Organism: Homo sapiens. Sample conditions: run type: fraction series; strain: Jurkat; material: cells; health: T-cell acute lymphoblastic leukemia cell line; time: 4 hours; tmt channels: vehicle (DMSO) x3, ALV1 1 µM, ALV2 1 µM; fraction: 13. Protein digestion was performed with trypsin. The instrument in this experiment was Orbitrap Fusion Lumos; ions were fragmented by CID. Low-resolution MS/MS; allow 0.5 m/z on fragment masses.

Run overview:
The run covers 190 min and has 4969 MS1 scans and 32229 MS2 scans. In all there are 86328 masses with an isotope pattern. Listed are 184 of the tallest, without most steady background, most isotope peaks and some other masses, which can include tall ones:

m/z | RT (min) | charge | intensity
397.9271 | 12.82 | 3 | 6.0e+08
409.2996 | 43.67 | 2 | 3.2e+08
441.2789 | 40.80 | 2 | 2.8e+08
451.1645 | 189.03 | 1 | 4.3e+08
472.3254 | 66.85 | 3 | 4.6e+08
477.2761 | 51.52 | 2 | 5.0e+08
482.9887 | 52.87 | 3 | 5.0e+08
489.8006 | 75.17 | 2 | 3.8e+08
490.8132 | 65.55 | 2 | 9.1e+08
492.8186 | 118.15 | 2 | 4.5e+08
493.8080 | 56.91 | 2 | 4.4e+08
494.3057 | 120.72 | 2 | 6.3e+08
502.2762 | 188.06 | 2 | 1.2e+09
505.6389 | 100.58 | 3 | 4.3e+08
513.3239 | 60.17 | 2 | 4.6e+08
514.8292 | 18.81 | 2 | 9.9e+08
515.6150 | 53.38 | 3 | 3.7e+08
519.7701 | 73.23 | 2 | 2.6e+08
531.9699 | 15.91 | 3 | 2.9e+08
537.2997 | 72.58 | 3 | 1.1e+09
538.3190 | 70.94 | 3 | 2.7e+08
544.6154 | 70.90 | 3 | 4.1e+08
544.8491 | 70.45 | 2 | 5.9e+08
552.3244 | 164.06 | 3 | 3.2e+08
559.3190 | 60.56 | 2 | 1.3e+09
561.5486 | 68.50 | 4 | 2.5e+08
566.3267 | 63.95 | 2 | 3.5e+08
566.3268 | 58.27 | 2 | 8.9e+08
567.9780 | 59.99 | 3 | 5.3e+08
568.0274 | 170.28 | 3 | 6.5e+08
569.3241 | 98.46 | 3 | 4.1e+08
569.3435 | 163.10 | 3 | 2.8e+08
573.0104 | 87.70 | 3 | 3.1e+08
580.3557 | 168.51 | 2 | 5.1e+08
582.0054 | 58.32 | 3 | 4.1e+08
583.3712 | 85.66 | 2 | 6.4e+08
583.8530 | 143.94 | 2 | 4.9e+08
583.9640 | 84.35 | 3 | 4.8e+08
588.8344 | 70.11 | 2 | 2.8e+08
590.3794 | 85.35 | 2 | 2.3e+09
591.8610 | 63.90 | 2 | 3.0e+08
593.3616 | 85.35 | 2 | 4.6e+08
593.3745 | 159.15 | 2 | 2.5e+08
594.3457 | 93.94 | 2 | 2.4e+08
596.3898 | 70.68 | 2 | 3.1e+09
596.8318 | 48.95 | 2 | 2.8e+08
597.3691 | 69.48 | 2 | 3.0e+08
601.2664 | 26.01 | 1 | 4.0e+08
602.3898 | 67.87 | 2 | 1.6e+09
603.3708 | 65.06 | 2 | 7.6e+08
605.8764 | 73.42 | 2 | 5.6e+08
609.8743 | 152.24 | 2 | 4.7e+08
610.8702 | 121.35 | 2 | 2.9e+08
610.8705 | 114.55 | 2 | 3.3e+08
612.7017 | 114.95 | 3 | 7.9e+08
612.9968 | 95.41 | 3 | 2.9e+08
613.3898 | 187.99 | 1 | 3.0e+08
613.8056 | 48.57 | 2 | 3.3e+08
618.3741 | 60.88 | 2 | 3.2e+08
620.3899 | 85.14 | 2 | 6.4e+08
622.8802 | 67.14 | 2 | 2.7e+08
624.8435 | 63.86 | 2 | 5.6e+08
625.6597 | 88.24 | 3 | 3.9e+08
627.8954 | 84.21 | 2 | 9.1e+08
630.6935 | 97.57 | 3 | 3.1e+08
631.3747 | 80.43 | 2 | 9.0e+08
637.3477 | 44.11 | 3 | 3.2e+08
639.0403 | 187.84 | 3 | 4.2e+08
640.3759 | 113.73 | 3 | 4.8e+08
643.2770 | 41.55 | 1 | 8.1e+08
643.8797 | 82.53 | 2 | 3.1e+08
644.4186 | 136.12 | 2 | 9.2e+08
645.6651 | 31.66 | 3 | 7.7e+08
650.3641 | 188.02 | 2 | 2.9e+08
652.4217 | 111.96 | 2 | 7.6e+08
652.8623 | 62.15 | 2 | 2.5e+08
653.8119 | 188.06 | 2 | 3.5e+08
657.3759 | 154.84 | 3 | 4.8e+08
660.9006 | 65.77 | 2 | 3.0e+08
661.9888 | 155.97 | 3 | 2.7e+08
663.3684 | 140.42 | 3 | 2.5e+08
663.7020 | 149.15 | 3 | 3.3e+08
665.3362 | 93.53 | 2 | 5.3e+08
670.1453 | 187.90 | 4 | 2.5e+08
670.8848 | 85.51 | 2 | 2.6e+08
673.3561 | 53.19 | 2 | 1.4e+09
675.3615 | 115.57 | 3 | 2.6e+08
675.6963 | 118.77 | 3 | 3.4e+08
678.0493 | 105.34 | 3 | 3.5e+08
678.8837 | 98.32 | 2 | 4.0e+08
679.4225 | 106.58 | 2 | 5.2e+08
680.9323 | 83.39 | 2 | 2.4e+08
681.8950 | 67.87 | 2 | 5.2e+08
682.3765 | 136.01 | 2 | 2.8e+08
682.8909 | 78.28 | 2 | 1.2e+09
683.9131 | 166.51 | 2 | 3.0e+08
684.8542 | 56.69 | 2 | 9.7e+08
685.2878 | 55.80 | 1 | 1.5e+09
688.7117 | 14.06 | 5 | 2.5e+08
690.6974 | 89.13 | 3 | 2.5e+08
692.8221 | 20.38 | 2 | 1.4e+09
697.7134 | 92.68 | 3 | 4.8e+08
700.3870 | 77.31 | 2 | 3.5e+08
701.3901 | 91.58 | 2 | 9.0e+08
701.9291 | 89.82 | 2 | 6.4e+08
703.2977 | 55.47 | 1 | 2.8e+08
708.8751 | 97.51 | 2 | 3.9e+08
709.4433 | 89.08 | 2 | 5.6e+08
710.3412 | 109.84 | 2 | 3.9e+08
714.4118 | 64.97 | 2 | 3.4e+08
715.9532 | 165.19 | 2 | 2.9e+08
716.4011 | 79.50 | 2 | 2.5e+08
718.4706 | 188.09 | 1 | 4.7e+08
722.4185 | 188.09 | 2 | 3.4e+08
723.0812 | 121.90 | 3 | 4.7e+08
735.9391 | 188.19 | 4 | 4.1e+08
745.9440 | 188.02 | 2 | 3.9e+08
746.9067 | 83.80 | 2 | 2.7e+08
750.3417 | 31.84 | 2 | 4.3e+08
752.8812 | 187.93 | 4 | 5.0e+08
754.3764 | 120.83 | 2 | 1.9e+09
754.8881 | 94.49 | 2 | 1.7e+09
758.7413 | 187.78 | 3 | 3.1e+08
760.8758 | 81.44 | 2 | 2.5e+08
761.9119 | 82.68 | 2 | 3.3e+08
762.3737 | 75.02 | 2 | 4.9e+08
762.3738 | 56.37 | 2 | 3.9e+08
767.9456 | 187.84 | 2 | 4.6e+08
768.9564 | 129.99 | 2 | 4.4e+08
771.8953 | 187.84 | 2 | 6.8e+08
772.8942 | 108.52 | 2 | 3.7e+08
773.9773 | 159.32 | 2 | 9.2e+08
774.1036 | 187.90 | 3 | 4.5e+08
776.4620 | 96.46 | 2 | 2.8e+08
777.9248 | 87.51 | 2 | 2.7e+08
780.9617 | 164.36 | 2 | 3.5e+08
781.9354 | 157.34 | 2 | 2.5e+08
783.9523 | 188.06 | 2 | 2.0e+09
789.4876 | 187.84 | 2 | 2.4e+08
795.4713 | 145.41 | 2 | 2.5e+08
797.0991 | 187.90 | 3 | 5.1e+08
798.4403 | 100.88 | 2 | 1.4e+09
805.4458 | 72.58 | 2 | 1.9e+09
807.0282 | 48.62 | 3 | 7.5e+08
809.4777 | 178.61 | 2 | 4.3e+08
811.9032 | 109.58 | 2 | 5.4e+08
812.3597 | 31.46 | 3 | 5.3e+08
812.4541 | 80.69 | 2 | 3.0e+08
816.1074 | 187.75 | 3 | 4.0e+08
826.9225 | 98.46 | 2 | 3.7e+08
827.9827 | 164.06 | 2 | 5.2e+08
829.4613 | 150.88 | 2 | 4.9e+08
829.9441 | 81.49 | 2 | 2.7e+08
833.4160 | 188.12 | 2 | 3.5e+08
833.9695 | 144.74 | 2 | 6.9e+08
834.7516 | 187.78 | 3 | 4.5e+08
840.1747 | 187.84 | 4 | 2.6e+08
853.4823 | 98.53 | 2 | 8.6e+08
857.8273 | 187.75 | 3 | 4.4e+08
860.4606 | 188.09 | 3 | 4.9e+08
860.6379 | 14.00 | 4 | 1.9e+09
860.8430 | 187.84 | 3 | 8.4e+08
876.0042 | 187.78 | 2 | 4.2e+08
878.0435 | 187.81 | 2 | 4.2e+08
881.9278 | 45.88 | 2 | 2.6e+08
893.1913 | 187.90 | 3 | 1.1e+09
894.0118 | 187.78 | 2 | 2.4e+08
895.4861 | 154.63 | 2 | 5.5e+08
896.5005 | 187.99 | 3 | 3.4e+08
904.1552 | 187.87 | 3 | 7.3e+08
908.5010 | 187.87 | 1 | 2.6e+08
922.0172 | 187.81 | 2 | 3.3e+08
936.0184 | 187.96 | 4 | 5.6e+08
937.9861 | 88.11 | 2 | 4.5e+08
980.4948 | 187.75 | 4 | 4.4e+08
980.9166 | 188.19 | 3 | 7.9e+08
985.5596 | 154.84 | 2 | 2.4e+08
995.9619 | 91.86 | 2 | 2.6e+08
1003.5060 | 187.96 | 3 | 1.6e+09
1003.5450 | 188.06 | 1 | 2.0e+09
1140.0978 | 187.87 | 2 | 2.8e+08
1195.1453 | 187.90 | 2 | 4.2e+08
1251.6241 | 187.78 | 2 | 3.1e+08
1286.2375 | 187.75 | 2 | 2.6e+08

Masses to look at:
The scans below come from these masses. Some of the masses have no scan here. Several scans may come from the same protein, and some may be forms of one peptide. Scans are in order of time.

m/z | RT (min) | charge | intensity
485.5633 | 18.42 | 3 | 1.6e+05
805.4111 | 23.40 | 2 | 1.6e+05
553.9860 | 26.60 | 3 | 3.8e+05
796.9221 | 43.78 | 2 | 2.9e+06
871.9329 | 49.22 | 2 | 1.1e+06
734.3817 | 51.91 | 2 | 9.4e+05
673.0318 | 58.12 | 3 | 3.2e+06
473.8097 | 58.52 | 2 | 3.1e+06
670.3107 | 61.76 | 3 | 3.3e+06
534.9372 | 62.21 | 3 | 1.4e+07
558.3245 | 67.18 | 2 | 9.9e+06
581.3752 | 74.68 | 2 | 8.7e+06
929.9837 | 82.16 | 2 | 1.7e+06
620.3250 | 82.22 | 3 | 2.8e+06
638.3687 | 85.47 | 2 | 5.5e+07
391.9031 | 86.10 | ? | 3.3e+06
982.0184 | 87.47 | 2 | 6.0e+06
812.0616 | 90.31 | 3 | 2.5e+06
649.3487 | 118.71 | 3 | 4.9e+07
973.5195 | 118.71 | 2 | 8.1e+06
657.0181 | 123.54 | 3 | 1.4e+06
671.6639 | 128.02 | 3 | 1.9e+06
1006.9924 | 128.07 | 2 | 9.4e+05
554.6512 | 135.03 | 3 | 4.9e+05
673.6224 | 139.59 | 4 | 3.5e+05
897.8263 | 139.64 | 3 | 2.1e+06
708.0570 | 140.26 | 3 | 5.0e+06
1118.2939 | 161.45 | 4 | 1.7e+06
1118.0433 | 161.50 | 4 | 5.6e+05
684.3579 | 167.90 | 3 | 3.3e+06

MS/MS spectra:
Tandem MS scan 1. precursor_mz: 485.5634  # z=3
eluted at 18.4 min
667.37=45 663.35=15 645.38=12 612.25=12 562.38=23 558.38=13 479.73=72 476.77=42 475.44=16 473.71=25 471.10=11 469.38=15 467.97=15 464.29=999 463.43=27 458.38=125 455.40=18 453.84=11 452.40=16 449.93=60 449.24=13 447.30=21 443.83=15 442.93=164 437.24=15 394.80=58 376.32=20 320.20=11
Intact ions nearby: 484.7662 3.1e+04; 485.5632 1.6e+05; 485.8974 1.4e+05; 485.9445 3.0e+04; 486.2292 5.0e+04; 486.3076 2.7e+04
Assignments: no ion series assigned
Peptide call: unknown

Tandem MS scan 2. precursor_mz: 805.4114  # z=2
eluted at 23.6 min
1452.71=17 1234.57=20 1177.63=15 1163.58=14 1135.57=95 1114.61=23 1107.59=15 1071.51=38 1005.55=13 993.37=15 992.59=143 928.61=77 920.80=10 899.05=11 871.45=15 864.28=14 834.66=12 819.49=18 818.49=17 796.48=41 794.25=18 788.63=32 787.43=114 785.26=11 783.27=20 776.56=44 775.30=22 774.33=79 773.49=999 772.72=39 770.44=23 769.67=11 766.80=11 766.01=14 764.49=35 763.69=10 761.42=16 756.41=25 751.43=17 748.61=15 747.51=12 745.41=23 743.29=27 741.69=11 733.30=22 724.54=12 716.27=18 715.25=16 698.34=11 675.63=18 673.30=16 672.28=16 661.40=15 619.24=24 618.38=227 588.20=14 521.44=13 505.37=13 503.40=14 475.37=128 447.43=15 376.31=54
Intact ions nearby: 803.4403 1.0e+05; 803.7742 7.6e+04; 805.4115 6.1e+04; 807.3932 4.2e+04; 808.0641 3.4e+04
Assignments: 376.31 [y1 +K[TMT6plex]]; 992.59 [y7]; 618.38 [b4]; 776.56 [b6 +GT]; 1135.57 [b9 +PM[Oxidation]D]; 1234.57 [b10 +V]; 475.37 [y2 or a3]; 796.48 [prec-H2O++]; 619.24 [b4 13C]
Peptide call: [TMT6plex]-GSEN[Deamidated]GTPM[Oxidation]DVK[TMT6plex] - 99%

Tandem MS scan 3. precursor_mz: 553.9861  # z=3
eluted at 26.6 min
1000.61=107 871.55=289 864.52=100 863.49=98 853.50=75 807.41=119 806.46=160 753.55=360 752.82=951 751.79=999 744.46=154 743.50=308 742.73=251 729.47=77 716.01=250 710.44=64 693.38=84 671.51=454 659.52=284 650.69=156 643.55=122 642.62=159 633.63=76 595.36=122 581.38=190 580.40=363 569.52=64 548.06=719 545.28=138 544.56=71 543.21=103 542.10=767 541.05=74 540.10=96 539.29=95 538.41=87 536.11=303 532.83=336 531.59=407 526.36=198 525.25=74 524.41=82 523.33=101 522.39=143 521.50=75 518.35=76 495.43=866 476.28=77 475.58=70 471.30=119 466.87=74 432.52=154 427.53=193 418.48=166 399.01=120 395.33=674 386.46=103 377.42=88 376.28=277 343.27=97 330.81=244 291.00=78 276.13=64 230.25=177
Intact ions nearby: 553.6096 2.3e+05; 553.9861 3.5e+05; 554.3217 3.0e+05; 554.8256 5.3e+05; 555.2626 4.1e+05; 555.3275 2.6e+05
Assignments: 395.33 [y4++]; 495.43 [y6++ +AE]; 595.36 [y8++ +AE]; 659.52 [y9++ +Q]; 343.27 [b1 +[TMT6plex]-L]; 471.30 [b2 +Q]; 671.51 [b4 +AE]; 871.55 [b6 +AE]; 1000.61 [b7 +E]; 743.50 [b9++ +QK[TMT6plex]]; 642.62 [y3-H2O]; 853.50 [b6-H2O]; 427.53 [b6-H2O++]; 330.81 [y6+++ or y3++]; 548.06 [prec-H2O+++]
Peptide call: [TMT6plex]-LQAEAEEQK[TMT6plex]R - 99%

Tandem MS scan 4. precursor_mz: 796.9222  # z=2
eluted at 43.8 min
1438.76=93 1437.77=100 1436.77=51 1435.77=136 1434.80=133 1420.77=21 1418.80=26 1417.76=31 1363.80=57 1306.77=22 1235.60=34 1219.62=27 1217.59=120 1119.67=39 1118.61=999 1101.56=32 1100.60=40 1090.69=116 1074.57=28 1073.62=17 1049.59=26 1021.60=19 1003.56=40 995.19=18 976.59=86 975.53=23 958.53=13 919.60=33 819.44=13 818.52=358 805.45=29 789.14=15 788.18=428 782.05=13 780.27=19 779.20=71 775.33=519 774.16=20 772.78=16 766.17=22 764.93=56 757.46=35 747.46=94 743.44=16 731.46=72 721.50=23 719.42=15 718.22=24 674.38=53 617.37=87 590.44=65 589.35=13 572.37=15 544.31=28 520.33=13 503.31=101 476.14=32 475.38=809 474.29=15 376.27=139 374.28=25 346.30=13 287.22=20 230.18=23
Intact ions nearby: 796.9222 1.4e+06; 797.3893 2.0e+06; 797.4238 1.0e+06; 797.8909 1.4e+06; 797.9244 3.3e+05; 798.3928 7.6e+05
Relative to scan 2, this peptide measures about 16.98 Da lighter. Recurring here: scan 2's y1. Shifted by that mass: scan 2's b9 to 1118.61, b10 to 1217.59.
Assignments: 376.27 [y1 +K[TMT6plex]]; 475.38 [y2 +V]; 590.44 [y3 +D]; 721.50 [y4 +M]; 818.52 [y5 +P]; 919.60 [y6 +T]; 976.59 [y7 +G]; 1090.69 [y8 +N]; 1219.62 [y9 +E]; 1306.77 [y10 +S]; 287.22 [b1 +[TMT6plex]-G]; 374.28 [b2 +S]; 503.31 [b3 +E]; 617.37 [b4 +N]; 674.38 [b5 +G]; 775.33 [b6 +T]; 1003.56 [b8 +PM]; 1118.61 [b9 +D]; 1217.59 [b10 +V]; 958.53 [y7-H2O]; 757.46 [b6-H2O]; 1100.60 [b9-H2O]; 346.30 [a2]; 747.46 [a6]; 975.53 [a8]; 788.18 [prec-H2O++]; 819.44 [y5 13C]; 1119.67 [b9 13C]
Peptide call: [TMT6plex]-GSENGTPMDVK[TMT6plex] - 99%

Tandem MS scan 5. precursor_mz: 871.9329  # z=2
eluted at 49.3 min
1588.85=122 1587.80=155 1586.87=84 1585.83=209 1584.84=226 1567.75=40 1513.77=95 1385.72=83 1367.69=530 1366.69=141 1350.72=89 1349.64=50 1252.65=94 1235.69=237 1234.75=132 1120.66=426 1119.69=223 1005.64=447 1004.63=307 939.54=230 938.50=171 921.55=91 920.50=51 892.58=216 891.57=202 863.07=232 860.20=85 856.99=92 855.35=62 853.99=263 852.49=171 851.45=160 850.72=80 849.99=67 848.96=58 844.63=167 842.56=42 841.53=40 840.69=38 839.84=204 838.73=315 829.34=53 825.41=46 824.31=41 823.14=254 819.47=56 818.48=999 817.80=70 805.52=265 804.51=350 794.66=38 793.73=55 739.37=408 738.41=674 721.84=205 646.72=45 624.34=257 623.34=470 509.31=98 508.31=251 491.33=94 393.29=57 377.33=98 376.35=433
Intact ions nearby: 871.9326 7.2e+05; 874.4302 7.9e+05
Assignments: 376.35 [y1 +K[TMT6plex]]; 491.33 [y2 +D]; 804.51 [y5 +PSE]; 891.57 [y6 +S]; 1004.63 [y7 +I]; 1119.69 [y8 +D]; 1234.75 [y9 +D]; 393.29 [b1 +[TMT6plex]-Y]; 508.31 [b2 +D]; 623.34 [b3 +D]; 738.41 [b4 +D]; 851.45 [b5 +I]; 938.50 [b6 +S]; 1366.69 [b10]; 920.50 [b6-H2O]; 377.33 [y1 13C]; 509.31 [b2 13C]; 739.37 [b4 13C]
Peptide call: [TMT6plex]-YDDDISPSEDK[TMT6plex] via the M+1 peak - 99%

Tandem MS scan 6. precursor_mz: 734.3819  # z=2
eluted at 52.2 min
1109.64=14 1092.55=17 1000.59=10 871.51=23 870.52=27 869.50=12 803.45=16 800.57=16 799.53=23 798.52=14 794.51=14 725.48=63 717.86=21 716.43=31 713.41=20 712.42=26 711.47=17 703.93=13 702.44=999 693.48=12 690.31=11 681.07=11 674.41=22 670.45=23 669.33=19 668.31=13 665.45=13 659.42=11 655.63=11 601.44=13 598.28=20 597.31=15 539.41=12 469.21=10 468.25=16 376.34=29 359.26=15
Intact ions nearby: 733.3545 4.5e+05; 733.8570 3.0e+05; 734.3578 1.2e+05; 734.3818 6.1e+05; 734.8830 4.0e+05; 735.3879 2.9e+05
Assignments: 376.34 [y1 +K[TMT6plex]]; 674.41 [b3 +[TMT6plex]-EWE]; 803.45 [b4 +E]; 725.48 [prec-H2O++]
Peptide call: [TMT6plex]-EWEEAM[Oxidation]AK[TMT6plex] - 90%

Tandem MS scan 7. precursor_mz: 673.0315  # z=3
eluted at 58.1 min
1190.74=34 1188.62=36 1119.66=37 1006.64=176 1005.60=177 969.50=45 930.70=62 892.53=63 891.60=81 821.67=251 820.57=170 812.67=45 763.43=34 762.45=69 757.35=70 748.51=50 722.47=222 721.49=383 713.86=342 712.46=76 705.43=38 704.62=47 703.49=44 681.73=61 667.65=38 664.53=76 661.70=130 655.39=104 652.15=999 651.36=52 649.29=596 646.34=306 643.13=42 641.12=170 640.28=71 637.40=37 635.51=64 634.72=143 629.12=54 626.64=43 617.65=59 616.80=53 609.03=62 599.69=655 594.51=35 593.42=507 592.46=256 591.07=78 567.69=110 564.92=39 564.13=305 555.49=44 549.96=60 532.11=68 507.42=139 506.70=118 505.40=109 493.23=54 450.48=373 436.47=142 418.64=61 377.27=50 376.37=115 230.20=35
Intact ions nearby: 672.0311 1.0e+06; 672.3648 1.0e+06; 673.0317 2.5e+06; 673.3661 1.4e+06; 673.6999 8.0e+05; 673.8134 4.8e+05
Assignments: 376.37 [y1 +K[TMT6plex]]; 505.40 [y2 +E]; 592.46 [y3 +S]; 721.49 [y4 +E]; 820.57 [y5 +V]; 891.60 [y6 +A]; 1005.60 [y7 +N]; 762.45 [b5]; 450.48 [b6++ +H]; 506.70 [b7++ +L]; 564.13 [b8++ +N]; 599.69 [b9++ +A]; 649.29 [b10++ +V]; 713.86 [b11++ +E]; 821.67 [b13++ +SE]; 703.49 [y4-H2O]; 722.47 [y4 13C]; 763.43 [b5 13C]
Peptide call: [TMT6plex]-M[Oxidation]ALSNHLNAVESEK[TMT6plex] - 99%

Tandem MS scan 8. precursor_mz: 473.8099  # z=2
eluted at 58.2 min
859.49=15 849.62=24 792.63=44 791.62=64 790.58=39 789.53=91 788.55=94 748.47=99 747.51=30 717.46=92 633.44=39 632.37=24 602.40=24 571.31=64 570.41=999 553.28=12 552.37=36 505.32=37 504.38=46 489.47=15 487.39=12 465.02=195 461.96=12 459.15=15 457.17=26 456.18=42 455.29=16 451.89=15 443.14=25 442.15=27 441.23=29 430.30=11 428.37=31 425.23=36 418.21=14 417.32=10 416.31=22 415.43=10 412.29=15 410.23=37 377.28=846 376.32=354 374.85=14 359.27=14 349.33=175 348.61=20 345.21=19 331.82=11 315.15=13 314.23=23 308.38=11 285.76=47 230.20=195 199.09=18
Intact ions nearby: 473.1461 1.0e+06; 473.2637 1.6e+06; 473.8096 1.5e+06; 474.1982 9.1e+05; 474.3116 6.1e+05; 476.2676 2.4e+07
Assignments: no ion series assigned
Peptide call: no confident match

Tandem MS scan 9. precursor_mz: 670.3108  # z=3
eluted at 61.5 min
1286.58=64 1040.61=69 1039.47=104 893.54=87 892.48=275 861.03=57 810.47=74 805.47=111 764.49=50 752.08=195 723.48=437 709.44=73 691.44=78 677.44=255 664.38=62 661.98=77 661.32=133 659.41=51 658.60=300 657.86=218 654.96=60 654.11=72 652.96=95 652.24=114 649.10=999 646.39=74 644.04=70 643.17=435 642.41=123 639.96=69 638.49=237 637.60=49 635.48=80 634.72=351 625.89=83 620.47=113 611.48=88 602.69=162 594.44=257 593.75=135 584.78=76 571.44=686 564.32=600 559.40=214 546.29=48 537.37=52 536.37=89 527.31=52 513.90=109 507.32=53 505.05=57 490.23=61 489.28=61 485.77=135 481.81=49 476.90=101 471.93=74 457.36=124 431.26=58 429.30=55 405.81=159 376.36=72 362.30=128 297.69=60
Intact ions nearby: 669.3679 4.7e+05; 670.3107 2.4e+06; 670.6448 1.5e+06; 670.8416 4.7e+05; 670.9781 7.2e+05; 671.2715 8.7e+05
Assignments: 507.32 [y3 +W[Dioxidation]NR]; 564.32 [y4 +G]; 677.44 [y5 +I]; 805.47 [y6 +Q]; 892.48 [y7 +S]; 1039.47 [y8 +M[Oxidation]]; 1286.58 [y10 +SC[Carbamidomethyl]]; 457.36 [b2 +[TMT6plex]-NI]; 594.44 [b3 +H]; 297.69 [b3++]; 362.30 [b4++ +E]; 810.47 [b5 +S]; 405.81 [b5++]; 485.77 [b6++ +C[Carbamidomethyl]]; 559.40 [b7++ +M[Oxidation]]; 602.69 [b8++ +S]; 752.08 [b11++ +QIG]; 861.03 [b12++ +W[Dioxidation]]; 489.28 [y3-H2O]; 490.23 [y3-NH3]; 546.29 [y4-H2O]; 593.75 [b8-H2O++]; 657.86 [b9-H2O++]; 429.30 [a2]; 723.48 [b4 or b10++]; 664.38 [prec-H2O+++]; 893.54 [y7 13C]; 1040.61 [y8 13C]
Peptide call: [TMT6plex]-NIHESC[Carbamidomethyl]M[Oxidation]SQIGW[Dioxidation]NR - 90%

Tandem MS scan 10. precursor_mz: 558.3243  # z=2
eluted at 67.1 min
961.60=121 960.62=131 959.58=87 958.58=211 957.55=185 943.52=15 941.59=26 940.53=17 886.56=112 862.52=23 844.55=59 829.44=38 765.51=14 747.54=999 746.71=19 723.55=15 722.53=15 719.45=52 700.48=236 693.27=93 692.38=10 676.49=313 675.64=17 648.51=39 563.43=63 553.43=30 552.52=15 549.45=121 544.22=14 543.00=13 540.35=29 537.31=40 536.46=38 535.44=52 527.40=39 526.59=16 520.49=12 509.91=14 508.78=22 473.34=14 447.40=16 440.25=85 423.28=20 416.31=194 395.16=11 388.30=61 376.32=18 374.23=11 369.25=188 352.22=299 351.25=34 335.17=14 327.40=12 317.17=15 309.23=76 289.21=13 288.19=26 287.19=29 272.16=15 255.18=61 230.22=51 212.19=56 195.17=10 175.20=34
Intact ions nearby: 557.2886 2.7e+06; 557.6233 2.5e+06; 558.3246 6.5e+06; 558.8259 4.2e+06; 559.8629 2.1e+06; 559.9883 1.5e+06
Assignments: 175.20 [y1 +R]; 369.25 [y3 +PP]; 440.25 [y4 +A]; 553.43 [y5 +L]; 700.48 [y6 +F]; 829.44 [y7 +E]; 287.19 [b1 +[TMT6plex]-G]; 416.31 [b2 +E]; 563.43 [b3 +F]; 676.49 [b4 +L]; 747.54 [b5 +A]; 844.55 [b6 +P]; 941.59 [b7 +P]; 255.18 [y2-NH3]; 351.25 [y3-H2O]; 352.22 [y3-NH3]; 423.28 [y4-NH3]; 388.30 [a2]; 648.51 [a4]; 719.45 [a5]; 549.45 [prec-H2O++]
Peptide call: [TMT6plex]-GEFLAPPR - 99%

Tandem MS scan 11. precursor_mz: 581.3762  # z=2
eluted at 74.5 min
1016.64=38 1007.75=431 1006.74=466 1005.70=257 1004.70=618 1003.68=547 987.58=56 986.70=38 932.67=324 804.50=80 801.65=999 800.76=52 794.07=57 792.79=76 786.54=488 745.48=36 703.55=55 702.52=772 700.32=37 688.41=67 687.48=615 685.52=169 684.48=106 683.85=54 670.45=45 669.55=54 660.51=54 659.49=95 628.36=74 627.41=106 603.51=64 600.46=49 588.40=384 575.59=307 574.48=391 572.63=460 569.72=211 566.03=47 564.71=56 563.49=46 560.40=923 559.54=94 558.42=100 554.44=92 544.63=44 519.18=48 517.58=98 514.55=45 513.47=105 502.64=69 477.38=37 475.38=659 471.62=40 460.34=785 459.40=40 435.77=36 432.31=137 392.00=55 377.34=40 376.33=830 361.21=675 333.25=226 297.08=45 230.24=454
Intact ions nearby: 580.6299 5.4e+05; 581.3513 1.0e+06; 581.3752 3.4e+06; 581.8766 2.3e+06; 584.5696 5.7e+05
Assignments: 376.33 [y1 +K[TMT6plex]]; 603.51 [y4 +LGG]; 702.52 [y5 +V]; 801.65 [y6 +V]; 361.21 [b1 +[TMT6plex]-M]; 460.34 [b2 +V]; 786.54 [b6]; 684.48 [y5-H2O]; 685.52 [y5-NH3]; 333.25 [a1]; 432.31 [a2]; 572.63 [prec-H2O++]; 377.34 [y1 13C]; 703.55 [y5 13C]
Peptide call: [TMT6plex]-MVVLGGK[TMT6plex] - 80%

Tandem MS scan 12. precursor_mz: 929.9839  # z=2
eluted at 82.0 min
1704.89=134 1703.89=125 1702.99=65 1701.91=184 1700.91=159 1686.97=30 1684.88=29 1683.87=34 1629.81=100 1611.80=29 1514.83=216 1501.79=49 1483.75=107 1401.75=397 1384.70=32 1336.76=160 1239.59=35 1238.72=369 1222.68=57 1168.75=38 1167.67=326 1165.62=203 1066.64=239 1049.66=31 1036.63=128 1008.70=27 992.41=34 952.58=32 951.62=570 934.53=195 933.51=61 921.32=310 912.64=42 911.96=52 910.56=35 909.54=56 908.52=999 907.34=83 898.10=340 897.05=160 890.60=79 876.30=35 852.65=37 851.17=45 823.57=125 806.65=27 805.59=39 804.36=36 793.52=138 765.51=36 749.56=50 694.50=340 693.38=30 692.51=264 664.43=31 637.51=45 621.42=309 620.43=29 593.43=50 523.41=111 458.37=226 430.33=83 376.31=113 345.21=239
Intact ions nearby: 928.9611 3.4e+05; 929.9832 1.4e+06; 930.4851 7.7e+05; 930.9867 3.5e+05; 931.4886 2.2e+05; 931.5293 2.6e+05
Assignments: 376.31 [y1 +K[TMT6plex]]; 523.41 [y2 +F]; 637.51 [y3 +N]; 694.50 [y4 +G]; 823.57 [y5 +E]; 951.62 [y6 +Q]; 1066.64 [y7 +D]; 1167.67 [y8 +T]; 1238.72 [y9 +A]; 1401.75 [y10 +Y]; 1514.83 [y11 +I]; 345.21 [b1 +[TMT6plex]-D]; 458.37 [b2 +I]; 621.42 [b3 +Y]; 692.51 [b4 +A]; 793.52 [b5 +T]; 908.52 [b6 +D]; 1036.63 [b7 +Q]; 1165.62 [b8 +E]; 1222.68 [b9 +G]; 1336.76 [b10 +N]; 1483.75 [b11 +F]; 620.43 [y3-NH3]; 805.59 [y5-H2O]; 933.51 [y6-H2O]; 934.53 [y6-NH3]; 1049.66 [y7-NH3]; 1384.70 [y10-NH3]; 890.60 [b6-H2O]; 430.33 [a2]; 593.43 [a3]; 664.43 [a4]; 765.51 [a5]; 1008.70 [a7]; 921.32 [prec-H2O++]; 693.38 [b4 13C]; 806.65 [y5-H2O 13C]; 909.54 [b6 13C]; 952.58 [y6 13C]; 1168.75 [y8 13C]; 1239.59 [y9 13C]
Peptide call: [TMT6plex]-DIYATDQEGNFK[TMT6plex] - 99%

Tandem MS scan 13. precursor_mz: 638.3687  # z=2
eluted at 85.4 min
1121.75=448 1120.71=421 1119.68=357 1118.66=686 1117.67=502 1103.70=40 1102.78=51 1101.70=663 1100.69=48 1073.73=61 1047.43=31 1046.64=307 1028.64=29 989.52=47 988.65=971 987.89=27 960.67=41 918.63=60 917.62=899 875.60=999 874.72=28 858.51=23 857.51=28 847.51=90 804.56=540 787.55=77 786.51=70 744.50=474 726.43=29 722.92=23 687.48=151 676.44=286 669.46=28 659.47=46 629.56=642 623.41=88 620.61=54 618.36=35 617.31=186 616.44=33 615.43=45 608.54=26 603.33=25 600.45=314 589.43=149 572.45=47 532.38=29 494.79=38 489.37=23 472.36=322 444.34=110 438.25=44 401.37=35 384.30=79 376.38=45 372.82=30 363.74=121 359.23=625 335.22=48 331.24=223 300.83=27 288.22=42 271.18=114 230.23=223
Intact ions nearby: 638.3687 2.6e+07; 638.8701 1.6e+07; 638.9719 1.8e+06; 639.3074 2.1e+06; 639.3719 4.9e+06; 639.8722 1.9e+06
Assignments: 288.22 [y2 +LR]; 401.37 [y3 +L]; 532.38 [y4 +M]; 589.43 [y5 +G]; 676.44 [y6 +S]; 804.56 [y7 +Q]; 917.62 [y8 +I]; 359.23 [b1 +[TMT6plex]-E]; 472.36 [b2 +I]; 600.45 [b3 +Q]; 687.48 [b4 +S]; 744.50 [b5 +G]; 875.60 [b6 +M]; 988.65 [b7 +L]; 1101.70 [b8 +L]; 271.18 [y2-NH3]; 384.30 [y3-NH3]; 786.51 [y7-H2O]; 787.55 [y7-NH3]; 669.46 [b4-H2O]; 726.43 [b5-H2O]; 857.51 [b6-H2O]; 331.24 [a1]; 444.34 [a2]; 847.51 [a6]; 960.67 [a7]; 1073.73 [a8]; 629.56 [prec-H2O++]; 918.63 [y8 13C]; 989.52 [b7 13C]; 1102.78 [b8 13C]
Peptide call: [TMT6plex]-EIQSGMLLR - 99%

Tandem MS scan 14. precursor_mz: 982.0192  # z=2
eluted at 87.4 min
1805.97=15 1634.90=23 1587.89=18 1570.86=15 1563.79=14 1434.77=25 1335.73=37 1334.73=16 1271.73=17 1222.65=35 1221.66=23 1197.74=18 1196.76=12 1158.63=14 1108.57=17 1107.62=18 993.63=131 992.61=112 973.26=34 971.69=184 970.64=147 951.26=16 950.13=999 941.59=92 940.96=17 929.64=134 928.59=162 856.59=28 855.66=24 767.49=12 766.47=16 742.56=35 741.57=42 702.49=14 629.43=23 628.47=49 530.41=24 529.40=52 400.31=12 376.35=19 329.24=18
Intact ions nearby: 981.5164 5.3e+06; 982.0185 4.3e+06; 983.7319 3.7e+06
Assignments: 376.35 [y1 +K[TMT6plex]]; 766.47 [y4 +NM[Oxidation]E]; 992.61 [y6 +PE]; 1221.66 [y8 +ND]; 400.31 [b2 +[TMT6plex]-VA]; 529.40 [b3 +E]; 628.47 [b4 +V]; 741.57 [b5 +L]; 855.66 [b6 +N]; 970.64 [b7 +D]; 1196.76 [b9 +PE]; 530.41 [b3 13C]; 629.43 [b4 13C]
Peptide call: [TMT6plex]-VAEVLNDPENM[Oxidation]EK[TMT6plex] via the M+1 peak - 75% / [TMT6plex]-VAEVLN[Deamidated]DPENM[Oxidation]EK[TMT6plex] - 15% / [TMT6plex]-VAEVLNDPEN[Deamidated]M[Oxidation]EK[TMT6plex] - 10%
A deamidated peptide is hard to tell from a heavier isotope of the unmodified one.

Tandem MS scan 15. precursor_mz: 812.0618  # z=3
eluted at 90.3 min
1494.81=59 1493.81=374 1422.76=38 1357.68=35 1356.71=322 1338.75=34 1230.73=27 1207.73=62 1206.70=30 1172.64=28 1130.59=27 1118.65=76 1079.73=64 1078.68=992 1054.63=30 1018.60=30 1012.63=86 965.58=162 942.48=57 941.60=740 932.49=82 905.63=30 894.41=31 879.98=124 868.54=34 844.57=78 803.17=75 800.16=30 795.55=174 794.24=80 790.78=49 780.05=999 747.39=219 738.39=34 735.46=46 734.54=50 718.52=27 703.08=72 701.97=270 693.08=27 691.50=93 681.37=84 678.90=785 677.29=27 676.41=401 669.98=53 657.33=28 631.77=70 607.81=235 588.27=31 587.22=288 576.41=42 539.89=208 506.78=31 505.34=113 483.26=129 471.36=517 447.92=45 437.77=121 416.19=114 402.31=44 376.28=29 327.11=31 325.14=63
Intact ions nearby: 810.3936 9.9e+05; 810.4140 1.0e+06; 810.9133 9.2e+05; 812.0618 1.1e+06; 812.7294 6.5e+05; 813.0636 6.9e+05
Assignments: 676.41 [y6]; 941.60 [y9 +PPA]; 471.36 [y9++]; 1012.63 [y10 +A]; 506.78 [y10++]; 1172.64 [y11 +C[Carbamidomethyl]]; 587.22 [y11++]; 1356.71 [y13 +PS]; 678.90 [y13++]; 576.41 [b3 +[TMT6plex]-AFQ]; 734.54 [b5 +SA]; 894.41 [b6 +C[Carbamidomethyl]]; 965.58 [b7 +A]; 483.26 [b7++]; 1078.68 [b8 +L]; 539.89 [b8++]; 1422.76 [b11 +PSC[Carbamidomethyl]]; 1493.81 [b12 +A]; 879.98 [b15++ +PPA]; 1130.59 [b20++]; 1338.75 [y13-H2O]; 669.98 [y13-H2O++]; 747.39 [y7 or b12++]; 677.29 [y6 13C]; 942.48 [y9 13C]; 1079.73 [b8 13C]; 1357.68 [y13 13C]; 1494.81 [b12 13C]
Peptide call: [TMT6plex]-AFQSAC[Carbamidomethyl]ALPSC[Carbamidomethyl]APPAPSSTER - 99%

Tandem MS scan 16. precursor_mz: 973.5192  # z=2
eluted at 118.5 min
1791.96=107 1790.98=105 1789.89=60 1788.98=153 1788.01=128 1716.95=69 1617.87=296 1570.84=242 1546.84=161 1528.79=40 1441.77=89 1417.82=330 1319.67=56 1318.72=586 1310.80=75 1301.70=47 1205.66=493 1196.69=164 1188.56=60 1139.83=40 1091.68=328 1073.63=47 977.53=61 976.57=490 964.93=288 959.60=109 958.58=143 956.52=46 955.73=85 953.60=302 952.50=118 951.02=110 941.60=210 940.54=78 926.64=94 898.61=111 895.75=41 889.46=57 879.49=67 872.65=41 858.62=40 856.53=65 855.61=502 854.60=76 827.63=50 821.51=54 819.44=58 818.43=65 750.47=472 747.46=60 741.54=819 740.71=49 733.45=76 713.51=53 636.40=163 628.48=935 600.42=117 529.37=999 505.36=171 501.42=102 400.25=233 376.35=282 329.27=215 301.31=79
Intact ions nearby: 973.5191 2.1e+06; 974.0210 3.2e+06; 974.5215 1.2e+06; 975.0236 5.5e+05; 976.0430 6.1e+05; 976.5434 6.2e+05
Assignments: 376.35 [y1 +K[TMT6plex]]; 505.36 [y2 +E]; 636.40 [y3 +M]; 750.47 [y4 +N]; 879.49 [y5 +E]; 976.57 [y6 +P]; 1091.68 [y7 +D]; 1205.66 [y8 +N]; 1318.72 [y9 +L]; 1417.82 [y10 +V]; 1546.84 [y11 +E]; 1617.87 [y12 +A]; 329.27 [b1 +[TMT6plex]-V]; 400.25 [b2 +A]; 529.37 [b3 +E]; 628.48 [b4 +V]; 741.54 [b5 +L]; 855.61 [b6 +N]; 1196.69 [b9 +DPE]; 1310.80 [b10 +N]; 1441.77 [b11 +M]; 1570.84 [b12 +E]; 733.45 [y4-NH3]; 958.58 [y6-H2O]; 1073.63 [y7-H2O]; 1188.56 [y8-NH3]; 1301.70 [y9-NH3]; 1528.79 [y11-H2O]; 952.50 [b7-H2O]; 953.60 [b7-NH3]; 301.31 [a1]; 501.42 [a3]; 600.42 [a4]; 713.51 [a5]; 827.63 [a6]; 856.53 [b6 13C]; 959.60 [y6-H2O 13C]; 977.53 [y6 13C]; 1319.67 [y9 13C]
Peptide call: [TMT6plex]-VAEVLNDPENMEK[TMT6plex] - 99%

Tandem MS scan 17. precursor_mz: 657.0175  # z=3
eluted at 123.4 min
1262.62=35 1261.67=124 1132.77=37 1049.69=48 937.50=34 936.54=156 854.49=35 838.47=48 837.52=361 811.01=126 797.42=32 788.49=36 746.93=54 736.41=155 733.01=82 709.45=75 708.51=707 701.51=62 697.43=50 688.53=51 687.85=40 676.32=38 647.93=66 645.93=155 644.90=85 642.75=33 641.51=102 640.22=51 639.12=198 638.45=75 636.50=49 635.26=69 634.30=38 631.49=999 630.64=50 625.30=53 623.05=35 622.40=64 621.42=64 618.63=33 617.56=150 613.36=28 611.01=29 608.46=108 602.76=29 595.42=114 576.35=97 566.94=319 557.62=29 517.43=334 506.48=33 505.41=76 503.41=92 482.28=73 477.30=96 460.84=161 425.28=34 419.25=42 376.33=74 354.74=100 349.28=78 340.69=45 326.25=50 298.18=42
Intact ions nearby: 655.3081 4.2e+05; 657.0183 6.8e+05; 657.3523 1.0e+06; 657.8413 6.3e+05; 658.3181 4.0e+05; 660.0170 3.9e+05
Assignments: 349.28 [y3 +SSR]; 477.30 [y4 +Q]; 576.35 [y5 +V]; 736.41 [y6 +C[Carbamidomethyl]]; 837.52 [y7 +T]; 419.25 [y7++]; 936.54 [y8 +V]; 1049.69 [y9 +I]; 1261.67 [y11 +PD]; 631.49 [y11++]; 687.85 [y12++ +L]; 482.28 [b2 +[TMT6plex]-N[Deamidated]H]; 595.42 [b3 +L]; 708.51 [b4 +L]; 354.74 [b4++]; 460.84 [b6++ +PD]; 517.43 [b7++ +I]; 1132.77 [b8 +V]; 566.94 [b8++]; 617.56 [b9++ +T]; 697.43 [b10++ +C[Carbamidomethyl]]; 746.93 [b11++ +V]; 811.01 [b12++ +Q]; 854.49 [b13++ +S]; 788.49 [b5-NH3]; 608.46 [b9-H2O++]; 709.45 [b4 13C]; 838.47 [y7 13C]; 937.50 [y8 13C]; 1262.62 [y11 13C]
Peptide call: [TMT6plex]-N[Deamidated]HLLPDIVTC[Carbamidomethyl]VQSSR - 95%

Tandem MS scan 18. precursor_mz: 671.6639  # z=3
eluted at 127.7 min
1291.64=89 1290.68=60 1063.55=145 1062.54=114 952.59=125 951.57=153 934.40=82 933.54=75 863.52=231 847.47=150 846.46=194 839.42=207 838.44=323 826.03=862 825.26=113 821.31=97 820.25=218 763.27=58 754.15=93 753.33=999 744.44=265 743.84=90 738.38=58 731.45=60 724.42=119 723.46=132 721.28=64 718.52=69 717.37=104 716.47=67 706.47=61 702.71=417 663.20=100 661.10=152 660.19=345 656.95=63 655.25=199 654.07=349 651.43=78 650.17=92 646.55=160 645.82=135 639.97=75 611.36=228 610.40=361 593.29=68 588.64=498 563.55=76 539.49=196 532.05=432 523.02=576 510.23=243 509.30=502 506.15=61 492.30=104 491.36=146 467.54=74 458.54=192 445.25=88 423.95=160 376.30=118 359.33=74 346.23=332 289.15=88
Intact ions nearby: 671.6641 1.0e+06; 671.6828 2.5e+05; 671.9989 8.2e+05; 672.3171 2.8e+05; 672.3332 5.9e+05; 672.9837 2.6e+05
Assignments: 289.15 [y2 +NR]; 346.23 [y3 +G]; 509.30 [y4 +Y]; 610.40 [y5 +T]; 723.46 [y6 +L]; 838.44 [y7 +D]; 951.57 [y8 +L]; 491.36 [b2 +[TMT6plex]-FN]; 717.37 [b4 +PE]; 359.33 [b4++]; 846.46 [b5 +E]; 423.95 [b5++]; 933.54 [b6 +S]; 1062.54 [b7 +E]; 532.05 [b7++]; 588.64 [b8++ +L]; 1290.68 [b9 +D]; 645.82 [b9++]; 702.71 [b10++ +L]; 753.33 [b11++ +T]; 593.29 [y5-NH3]; 706.47 [y6-NH3]; 1063.55 [y9-NH3]; 639.97 [y11-H2O++]; 523.02 [b7-H2O++]; 839.42 [y7 13C]
Peptide call: [TMT6plex]-FNPEESELDLTYGNR - 99%

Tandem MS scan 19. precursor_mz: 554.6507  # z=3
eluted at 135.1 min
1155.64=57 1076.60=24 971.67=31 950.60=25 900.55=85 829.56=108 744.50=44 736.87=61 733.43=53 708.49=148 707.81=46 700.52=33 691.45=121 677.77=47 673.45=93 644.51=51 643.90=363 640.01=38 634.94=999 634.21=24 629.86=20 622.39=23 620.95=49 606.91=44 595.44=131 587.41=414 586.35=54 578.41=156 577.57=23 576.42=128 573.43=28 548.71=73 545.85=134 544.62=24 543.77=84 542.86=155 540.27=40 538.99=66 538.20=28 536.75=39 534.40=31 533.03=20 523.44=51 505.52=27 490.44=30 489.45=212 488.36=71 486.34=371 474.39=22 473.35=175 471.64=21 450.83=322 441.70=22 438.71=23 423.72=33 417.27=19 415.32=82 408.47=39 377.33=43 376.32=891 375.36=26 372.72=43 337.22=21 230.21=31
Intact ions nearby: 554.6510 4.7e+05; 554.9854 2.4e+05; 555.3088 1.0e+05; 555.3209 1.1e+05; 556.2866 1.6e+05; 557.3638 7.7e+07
Assignments: 376.32 [y1 +K[TMT6plex]]; 489.45 [y2 +L]; 576.42 [y3 +S]; 691.45 [y4 +D]; 700.52 [b4]; 829.56 [b5 +E]; 415.32 [b5++]; 900.55 [b6 +A]; 450.83 [b6++]; 971.67 [b7 +A]; 486.34 [b7++]; 643.90 [b10++ +DSL]; 673.45 [y4-H2O]; 744.50 [y5-H2O]; 1155.64 [b9-H2O]; 578.41 [b9-H2O++]; 634.94 [b10-H2O++]; 587.41 [b3 or b9++]; 377.33 [y1 13C]; 490.44 [y2 13C]; 577.57 [y3 13C]
Peptide call: [TMT6plex]-ELDLEAADSLK[TMT6plex] - 99%

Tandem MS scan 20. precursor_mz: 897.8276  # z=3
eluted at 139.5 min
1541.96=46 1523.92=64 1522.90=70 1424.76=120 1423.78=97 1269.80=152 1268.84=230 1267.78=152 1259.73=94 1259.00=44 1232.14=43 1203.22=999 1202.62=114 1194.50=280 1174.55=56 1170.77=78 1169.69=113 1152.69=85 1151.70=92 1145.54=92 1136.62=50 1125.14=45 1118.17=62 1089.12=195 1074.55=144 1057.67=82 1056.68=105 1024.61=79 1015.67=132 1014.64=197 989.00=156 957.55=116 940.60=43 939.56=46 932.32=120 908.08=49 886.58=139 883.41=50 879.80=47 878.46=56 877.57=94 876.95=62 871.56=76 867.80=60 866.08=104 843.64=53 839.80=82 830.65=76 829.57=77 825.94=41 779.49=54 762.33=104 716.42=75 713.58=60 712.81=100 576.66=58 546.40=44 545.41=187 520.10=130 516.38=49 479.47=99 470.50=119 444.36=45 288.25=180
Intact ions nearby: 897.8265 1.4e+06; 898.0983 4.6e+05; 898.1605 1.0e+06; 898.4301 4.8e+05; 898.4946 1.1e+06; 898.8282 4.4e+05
Assignments: 288.25 [y2 +LR]; 516.38 [y4 +ID]; 716.42 [y6 +AE]; 829.57 [y7 +L]; 1014.64 [y9 +GQ]; 1151.70 [y10 +H]; 1423.78 [y13 +GNT]; 712.81 [y13++]; 1074.55 [y21++]; 444.36 [b2 +[TMT6plex]-TL]; 545.41 [b3 +T]; 1056.68 [b9]; 1169.69 [b10 +I]; 1268.84 [b11 +V]; 839.80 [b15++]; 932.32 [b17++ +GQ]; 1145.54 [b21++]; 1202.62 [b22++ +D]; 479.47 [y8++ or b8++]; 762.33 [y14++ or b14-H2O++]; 957.55 [y8 or b8]; 546.40 [b3 13C]; 1015.67 [y9 13C]; 1057.67 [b9 13C]; 1170.77 [b10 13C]; 1269.80 [b11 13C]
Peptide call: [TMT6plex]-TLTPGGNSVIVGNTHGQLAEIDLR - 98%

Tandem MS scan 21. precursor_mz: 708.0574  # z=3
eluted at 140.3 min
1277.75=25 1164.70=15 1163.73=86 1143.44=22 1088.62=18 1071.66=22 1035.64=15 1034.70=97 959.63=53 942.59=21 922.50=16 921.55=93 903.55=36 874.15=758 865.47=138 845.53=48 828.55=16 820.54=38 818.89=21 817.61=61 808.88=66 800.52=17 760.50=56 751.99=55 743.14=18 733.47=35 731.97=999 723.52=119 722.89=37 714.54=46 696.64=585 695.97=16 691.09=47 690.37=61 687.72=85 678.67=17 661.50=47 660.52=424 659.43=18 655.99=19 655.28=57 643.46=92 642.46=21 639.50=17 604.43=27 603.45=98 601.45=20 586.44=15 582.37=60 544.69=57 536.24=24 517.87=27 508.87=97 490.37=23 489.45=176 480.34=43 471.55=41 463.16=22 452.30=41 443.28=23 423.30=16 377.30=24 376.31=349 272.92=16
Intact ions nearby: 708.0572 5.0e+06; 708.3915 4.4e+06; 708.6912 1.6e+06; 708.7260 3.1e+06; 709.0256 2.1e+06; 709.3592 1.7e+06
Assignments: 376.31 [y1 +K[TMT6plex]]; 489.45 [y2 +L]; 603.45 [y3 +N]; 660.52 [y4 +G]; 845.53 [y6 +NA]; 959.63 [y7 +N]; 480.34 [y7++]; 733.47 [b4]; 820.54 [b5 +S]; 921.55 [b6 +T]; 1034.70 [b7 +L]; 517.87 [b7++]; 1163.73 [b8 +E]; 582.37 [b8++]; 1277.75 [b9 +N]; 696.64 [b10++ +N]; 731.97 [b11++ +A]; 874.15 [b14++ +GNL]; 642.46 [y4-H2O]; 714.54 [y5-NH3]; 942.59 [y7-NH3]; 1071.66 [y8-NH3]; 903.55 [b6-H2O]; 508.87 [b7-H2O++]; 687.72 [b10-H2O++]; 643.46 [y4-NH3 or y10-NH3++]; 661.50 [y4 13C]; 922.50 [b6 13C]; 1035.64 [b7 13C]; 1164.70 [b8 13C]
Peptide call: [TMT6plex]-FLNESTLENNAGNLK[TMT6plex] - 99%

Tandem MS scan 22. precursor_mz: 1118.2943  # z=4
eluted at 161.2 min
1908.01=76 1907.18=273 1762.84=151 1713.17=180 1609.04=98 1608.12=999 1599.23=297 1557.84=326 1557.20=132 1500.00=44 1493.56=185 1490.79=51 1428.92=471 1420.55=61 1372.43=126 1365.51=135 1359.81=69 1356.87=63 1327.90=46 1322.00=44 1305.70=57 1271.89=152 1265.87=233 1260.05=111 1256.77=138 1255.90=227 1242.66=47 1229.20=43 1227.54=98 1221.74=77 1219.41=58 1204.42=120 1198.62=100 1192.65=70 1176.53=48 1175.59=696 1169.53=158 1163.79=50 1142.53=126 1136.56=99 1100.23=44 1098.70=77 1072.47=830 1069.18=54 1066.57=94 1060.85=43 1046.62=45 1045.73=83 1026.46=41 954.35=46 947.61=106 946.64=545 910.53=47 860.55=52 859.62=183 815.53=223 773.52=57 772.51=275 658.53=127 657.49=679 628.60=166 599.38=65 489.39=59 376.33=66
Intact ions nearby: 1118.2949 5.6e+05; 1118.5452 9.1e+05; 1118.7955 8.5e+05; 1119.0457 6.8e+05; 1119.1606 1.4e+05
Assignments: 376.33 [y1 +K[TMT6plex]]; 489.39 [y2 +L]; 657.49 [y4 +PA]; 772.51 [y5 +D]; 859.62 [y6 +S]; 946.64 [y7 +S]; 1045.73 [y8 +V]; 1255.90 [y10 +PL]; 628.60 [y10++]; 1356.87 [y11 +T]; 1069.18 [y18++]; 1175.59 [y20++ +VN]; 1219.41 [y32+++]; 815.53 [b5]; 1026.46 [b7 +PN]; 1242.66 [b9 +SE]; 1372.43 [b23++]; 1428.92 [b24++ +I]; 1493.56 [b25++ +E]; 1608.12 [b27++ +QT]; 1713.17 [b29++ +PL]; 1762.84 [b30++ +V]; 1599.23 [b27-H2O++]; 658.53 [y4 13C]; 773.52 [y5 13C]; 860.55 [y6 13C]; 947.61 [y7 13C]; 1046.62 [y8 13C]; 1256.77 [y10 13C]
Peptide call: [TMT6plex]-MPDIEPNSEN[Deamidated]NC[Carbamidomethyl]SSSDIVNGHSEIEQTPLVSSDPALK[TMT6plex] - 45% / [TMT6plex]-MPDIEPNSENN[Deamidated]C[Carbamidomethyl]SSSDIVNGHSEIEQTPLVSSDPALK[TMT6plex] - 20% / [TMT6plex]-MPDIEPNSENNC[Carbamidomethyl]SSSDIVN[Deamidated]GHSEIEQTPLVSSDPALK[TMT6plex] - 20% / [TMT6plex]-MPDIEPNSENNC[Carbamidomethyl]SSSDIVNGHSEIEQTPLVSSDPALK[TMT6plex] via the M+1 peak - 5%
A deamidated peptide is hard to tell from a heavier isotope of the unmodified one.

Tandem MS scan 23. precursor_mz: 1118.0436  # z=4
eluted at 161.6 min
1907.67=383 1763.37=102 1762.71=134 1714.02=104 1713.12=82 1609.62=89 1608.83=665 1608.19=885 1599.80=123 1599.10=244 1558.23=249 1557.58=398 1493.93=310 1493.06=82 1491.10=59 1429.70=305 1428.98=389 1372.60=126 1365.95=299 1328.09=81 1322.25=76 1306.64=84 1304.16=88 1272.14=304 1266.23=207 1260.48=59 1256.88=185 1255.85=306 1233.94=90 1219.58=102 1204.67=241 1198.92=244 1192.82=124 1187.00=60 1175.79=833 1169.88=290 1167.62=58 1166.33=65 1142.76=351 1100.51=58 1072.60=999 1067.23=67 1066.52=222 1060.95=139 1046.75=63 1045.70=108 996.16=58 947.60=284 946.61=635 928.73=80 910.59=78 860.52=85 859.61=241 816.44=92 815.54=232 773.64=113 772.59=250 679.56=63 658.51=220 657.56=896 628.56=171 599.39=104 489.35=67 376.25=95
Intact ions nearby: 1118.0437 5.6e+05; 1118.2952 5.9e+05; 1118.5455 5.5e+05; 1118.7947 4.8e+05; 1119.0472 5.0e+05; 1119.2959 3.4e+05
Assignments: 376.25 [y1 +K[TMT6plex]]; 489.35 [y2 +L]; 657.56 [y4 +PA]; 772.59 [y5 +D]; 859.61 [y6 +S]; 946.61 [y7 +S]; 1045.70 [y8 +V]; 1255.85 [y10 +PL]; 628.56 [y10++]; 1175.79 [y20++]; 815.54 [b5]; 1428.98 [b24++]; 1493.06 [b25++ +E]; 1608.19 [b27++ +QT]; 1713.12 [b29++ +PL]; 1762.71 [b30++ +V]; 1557.58 [y27++ or b26++]; 773.64 [y5 13C]; 816.44 [b5 13C]; 860.52 [y6 13C]; 947.60 [y7 13C]; 1046.75 [y8 13C]; 1256.88 [y10 13C]
Peptide call: [TMT6plex]-MPDIEPNSENNC[Carbamidomethyl]SSSDIVNGHSEIEQTPLVSSDPALK[TMT6plex] - 90%

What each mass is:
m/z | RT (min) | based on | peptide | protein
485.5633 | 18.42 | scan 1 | no label | -
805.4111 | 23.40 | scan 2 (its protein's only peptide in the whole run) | [TMT6plex]-GSEN[Deamidated]GTPM[Oxidation]DVK[TMT6plex] | WDR62 (rests on one peptide)
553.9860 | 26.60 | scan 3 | [TMT6plex]-LQAEAEEQK[TMT6plex]R | LMO7
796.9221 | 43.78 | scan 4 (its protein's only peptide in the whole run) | [TMT6plex]-GSENGTPMDVK[TMT6plex] | WDR62 (rests on one peptide)
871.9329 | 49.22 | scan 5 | [TMT6plex]-YDDDISPSEDK[TMT6plex] via the M+1 peak | KLC1
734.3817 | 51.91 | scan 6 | [TMT6plex]-EWEEAM[Oxidation]AK[TMT6plex] | LMO7
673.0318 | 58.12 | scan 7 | [TMT6plex]-M[Oxidation]ALSNHLNAVESEK[TMT6plex] | KLC1
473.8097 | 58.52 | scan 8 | no label | -
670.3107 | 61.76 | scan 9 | [TMT6plex]-NIHESC[Carbamidomethyl]M[Oxidation]SQIGW[Dioxidation]NR | G6PD
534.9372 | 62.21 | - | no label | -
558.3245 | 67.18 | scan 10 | [TMT6plex]-GEFLAPPR | LMO7
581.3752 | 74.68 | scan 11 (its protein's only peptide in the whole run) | [TMT6plex]-MVVLGGK[TMT6plex] (uncertain) | KLHL6, if the peptide is right (rests on one peptide)
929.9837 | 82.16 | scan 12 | [TMT6plex]-DIYATDQEGNFK[TMT6plex] | ZNF654
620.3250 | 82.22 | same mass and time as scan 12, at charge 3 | [TMT6plex]-DIYATDQEGNFK[TMT6plex] | ZNF654
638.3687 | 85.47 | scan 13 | [TMT6plex]-EIQSGMLLR | INPP4A
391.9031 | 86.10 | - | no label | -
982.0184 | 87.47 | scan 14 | [TMT6plex]-VAEVLNDPENM[Oxidation]EK[TMT6plex] via the M+1 peak (uncertain) | KLC1
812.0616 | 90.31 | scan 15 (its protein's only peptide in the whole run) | [TMT6plex]-AFQSAC[Carbamidomethyl]ALPSC[Carbamidomethyl]APPAPSSTER | TBC1D14 (rests on one peptide)
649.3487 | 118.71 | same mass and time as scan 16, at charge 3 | [TMT6plex]-VAEVLNDPENMEK[TMT6plex] | KLC1
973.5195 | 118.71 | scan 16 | [TMT6plex]-VAEVLNDPENMEK[TMT6plex] | KLC1
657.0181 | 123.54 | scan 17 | [TMT6plex]-N[Deamidated]HLLPDIVTC[Carbamidomethyl]VQSSR | NTPCR
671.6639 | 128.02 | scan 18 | [TMT6plex]-FNPEESELDLTYGNR | G6PD
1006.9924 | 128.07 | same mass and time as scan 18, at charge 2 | [TMT6plex]-FNPEESELDLTYGNR | G6PD
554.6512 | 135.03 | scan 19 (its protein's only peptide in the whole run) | [TMT6plex]-ELDLEAADSLK[TMT6plex] | UNC13B (rests on one peptide)
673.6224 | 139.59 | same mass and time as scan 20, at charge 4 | [TMT6plex]-TLTPGGNSVIVGNTHGQLAEIDLR | WDR74
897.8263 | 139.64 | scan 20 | [TMT6plex]-TLTPGGNSVIVGNTHGQLAEIDLR | WDR74
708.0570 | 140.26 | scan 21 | [TMT6plex]-FLNESTLENNAGNLK[TMT6plex] | ZNF654
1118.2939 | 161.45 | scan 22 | [TMT6plex]-MPDIEPNSEN[Deamidated]NC[Carbamidomethyl]SSSDIVNGHSEIEQTPLVSSDPALK[TMT6plex] (uncertain) | ZNF654
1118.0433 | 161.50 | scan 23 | [TMT6plex]-MPDIEPNSENNC[Carbamidomethyl]SSSDIVNGHSEIEQTPLVSSDPALK[TMT6plex] | ZNF654
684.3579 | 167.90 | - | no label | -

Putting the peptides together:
- Scans 3, 6 and 10: 3 peptides of LIM domain only protein 7 (LMO7, Q8WWI1). These scans cover residues 232-239, 1103-1110 and 1363-1372 of its 1683 residues.
- Scans 5, 7, 14 and 16: 3 peptides of Kinesin light chain 1 (KLC1, Q07866). These scans cover residues 90-103, 157-167 and 506-518 of its 573 residues.
- Scans 9 and 18: 2 peptides of Glucose-6-phosphate 1-dehydrogenase (G6PD, P11413). These scans cover residues 153-166 and 413-427 of its 515 residues.
- Scans 12, 21, 22 and 23: 3 peptides of Zinc finger protein 654 (ZNF654, Q8IZM8). These scans cover residues 473-487, 736-747 and 960-996 of its 1128 residues.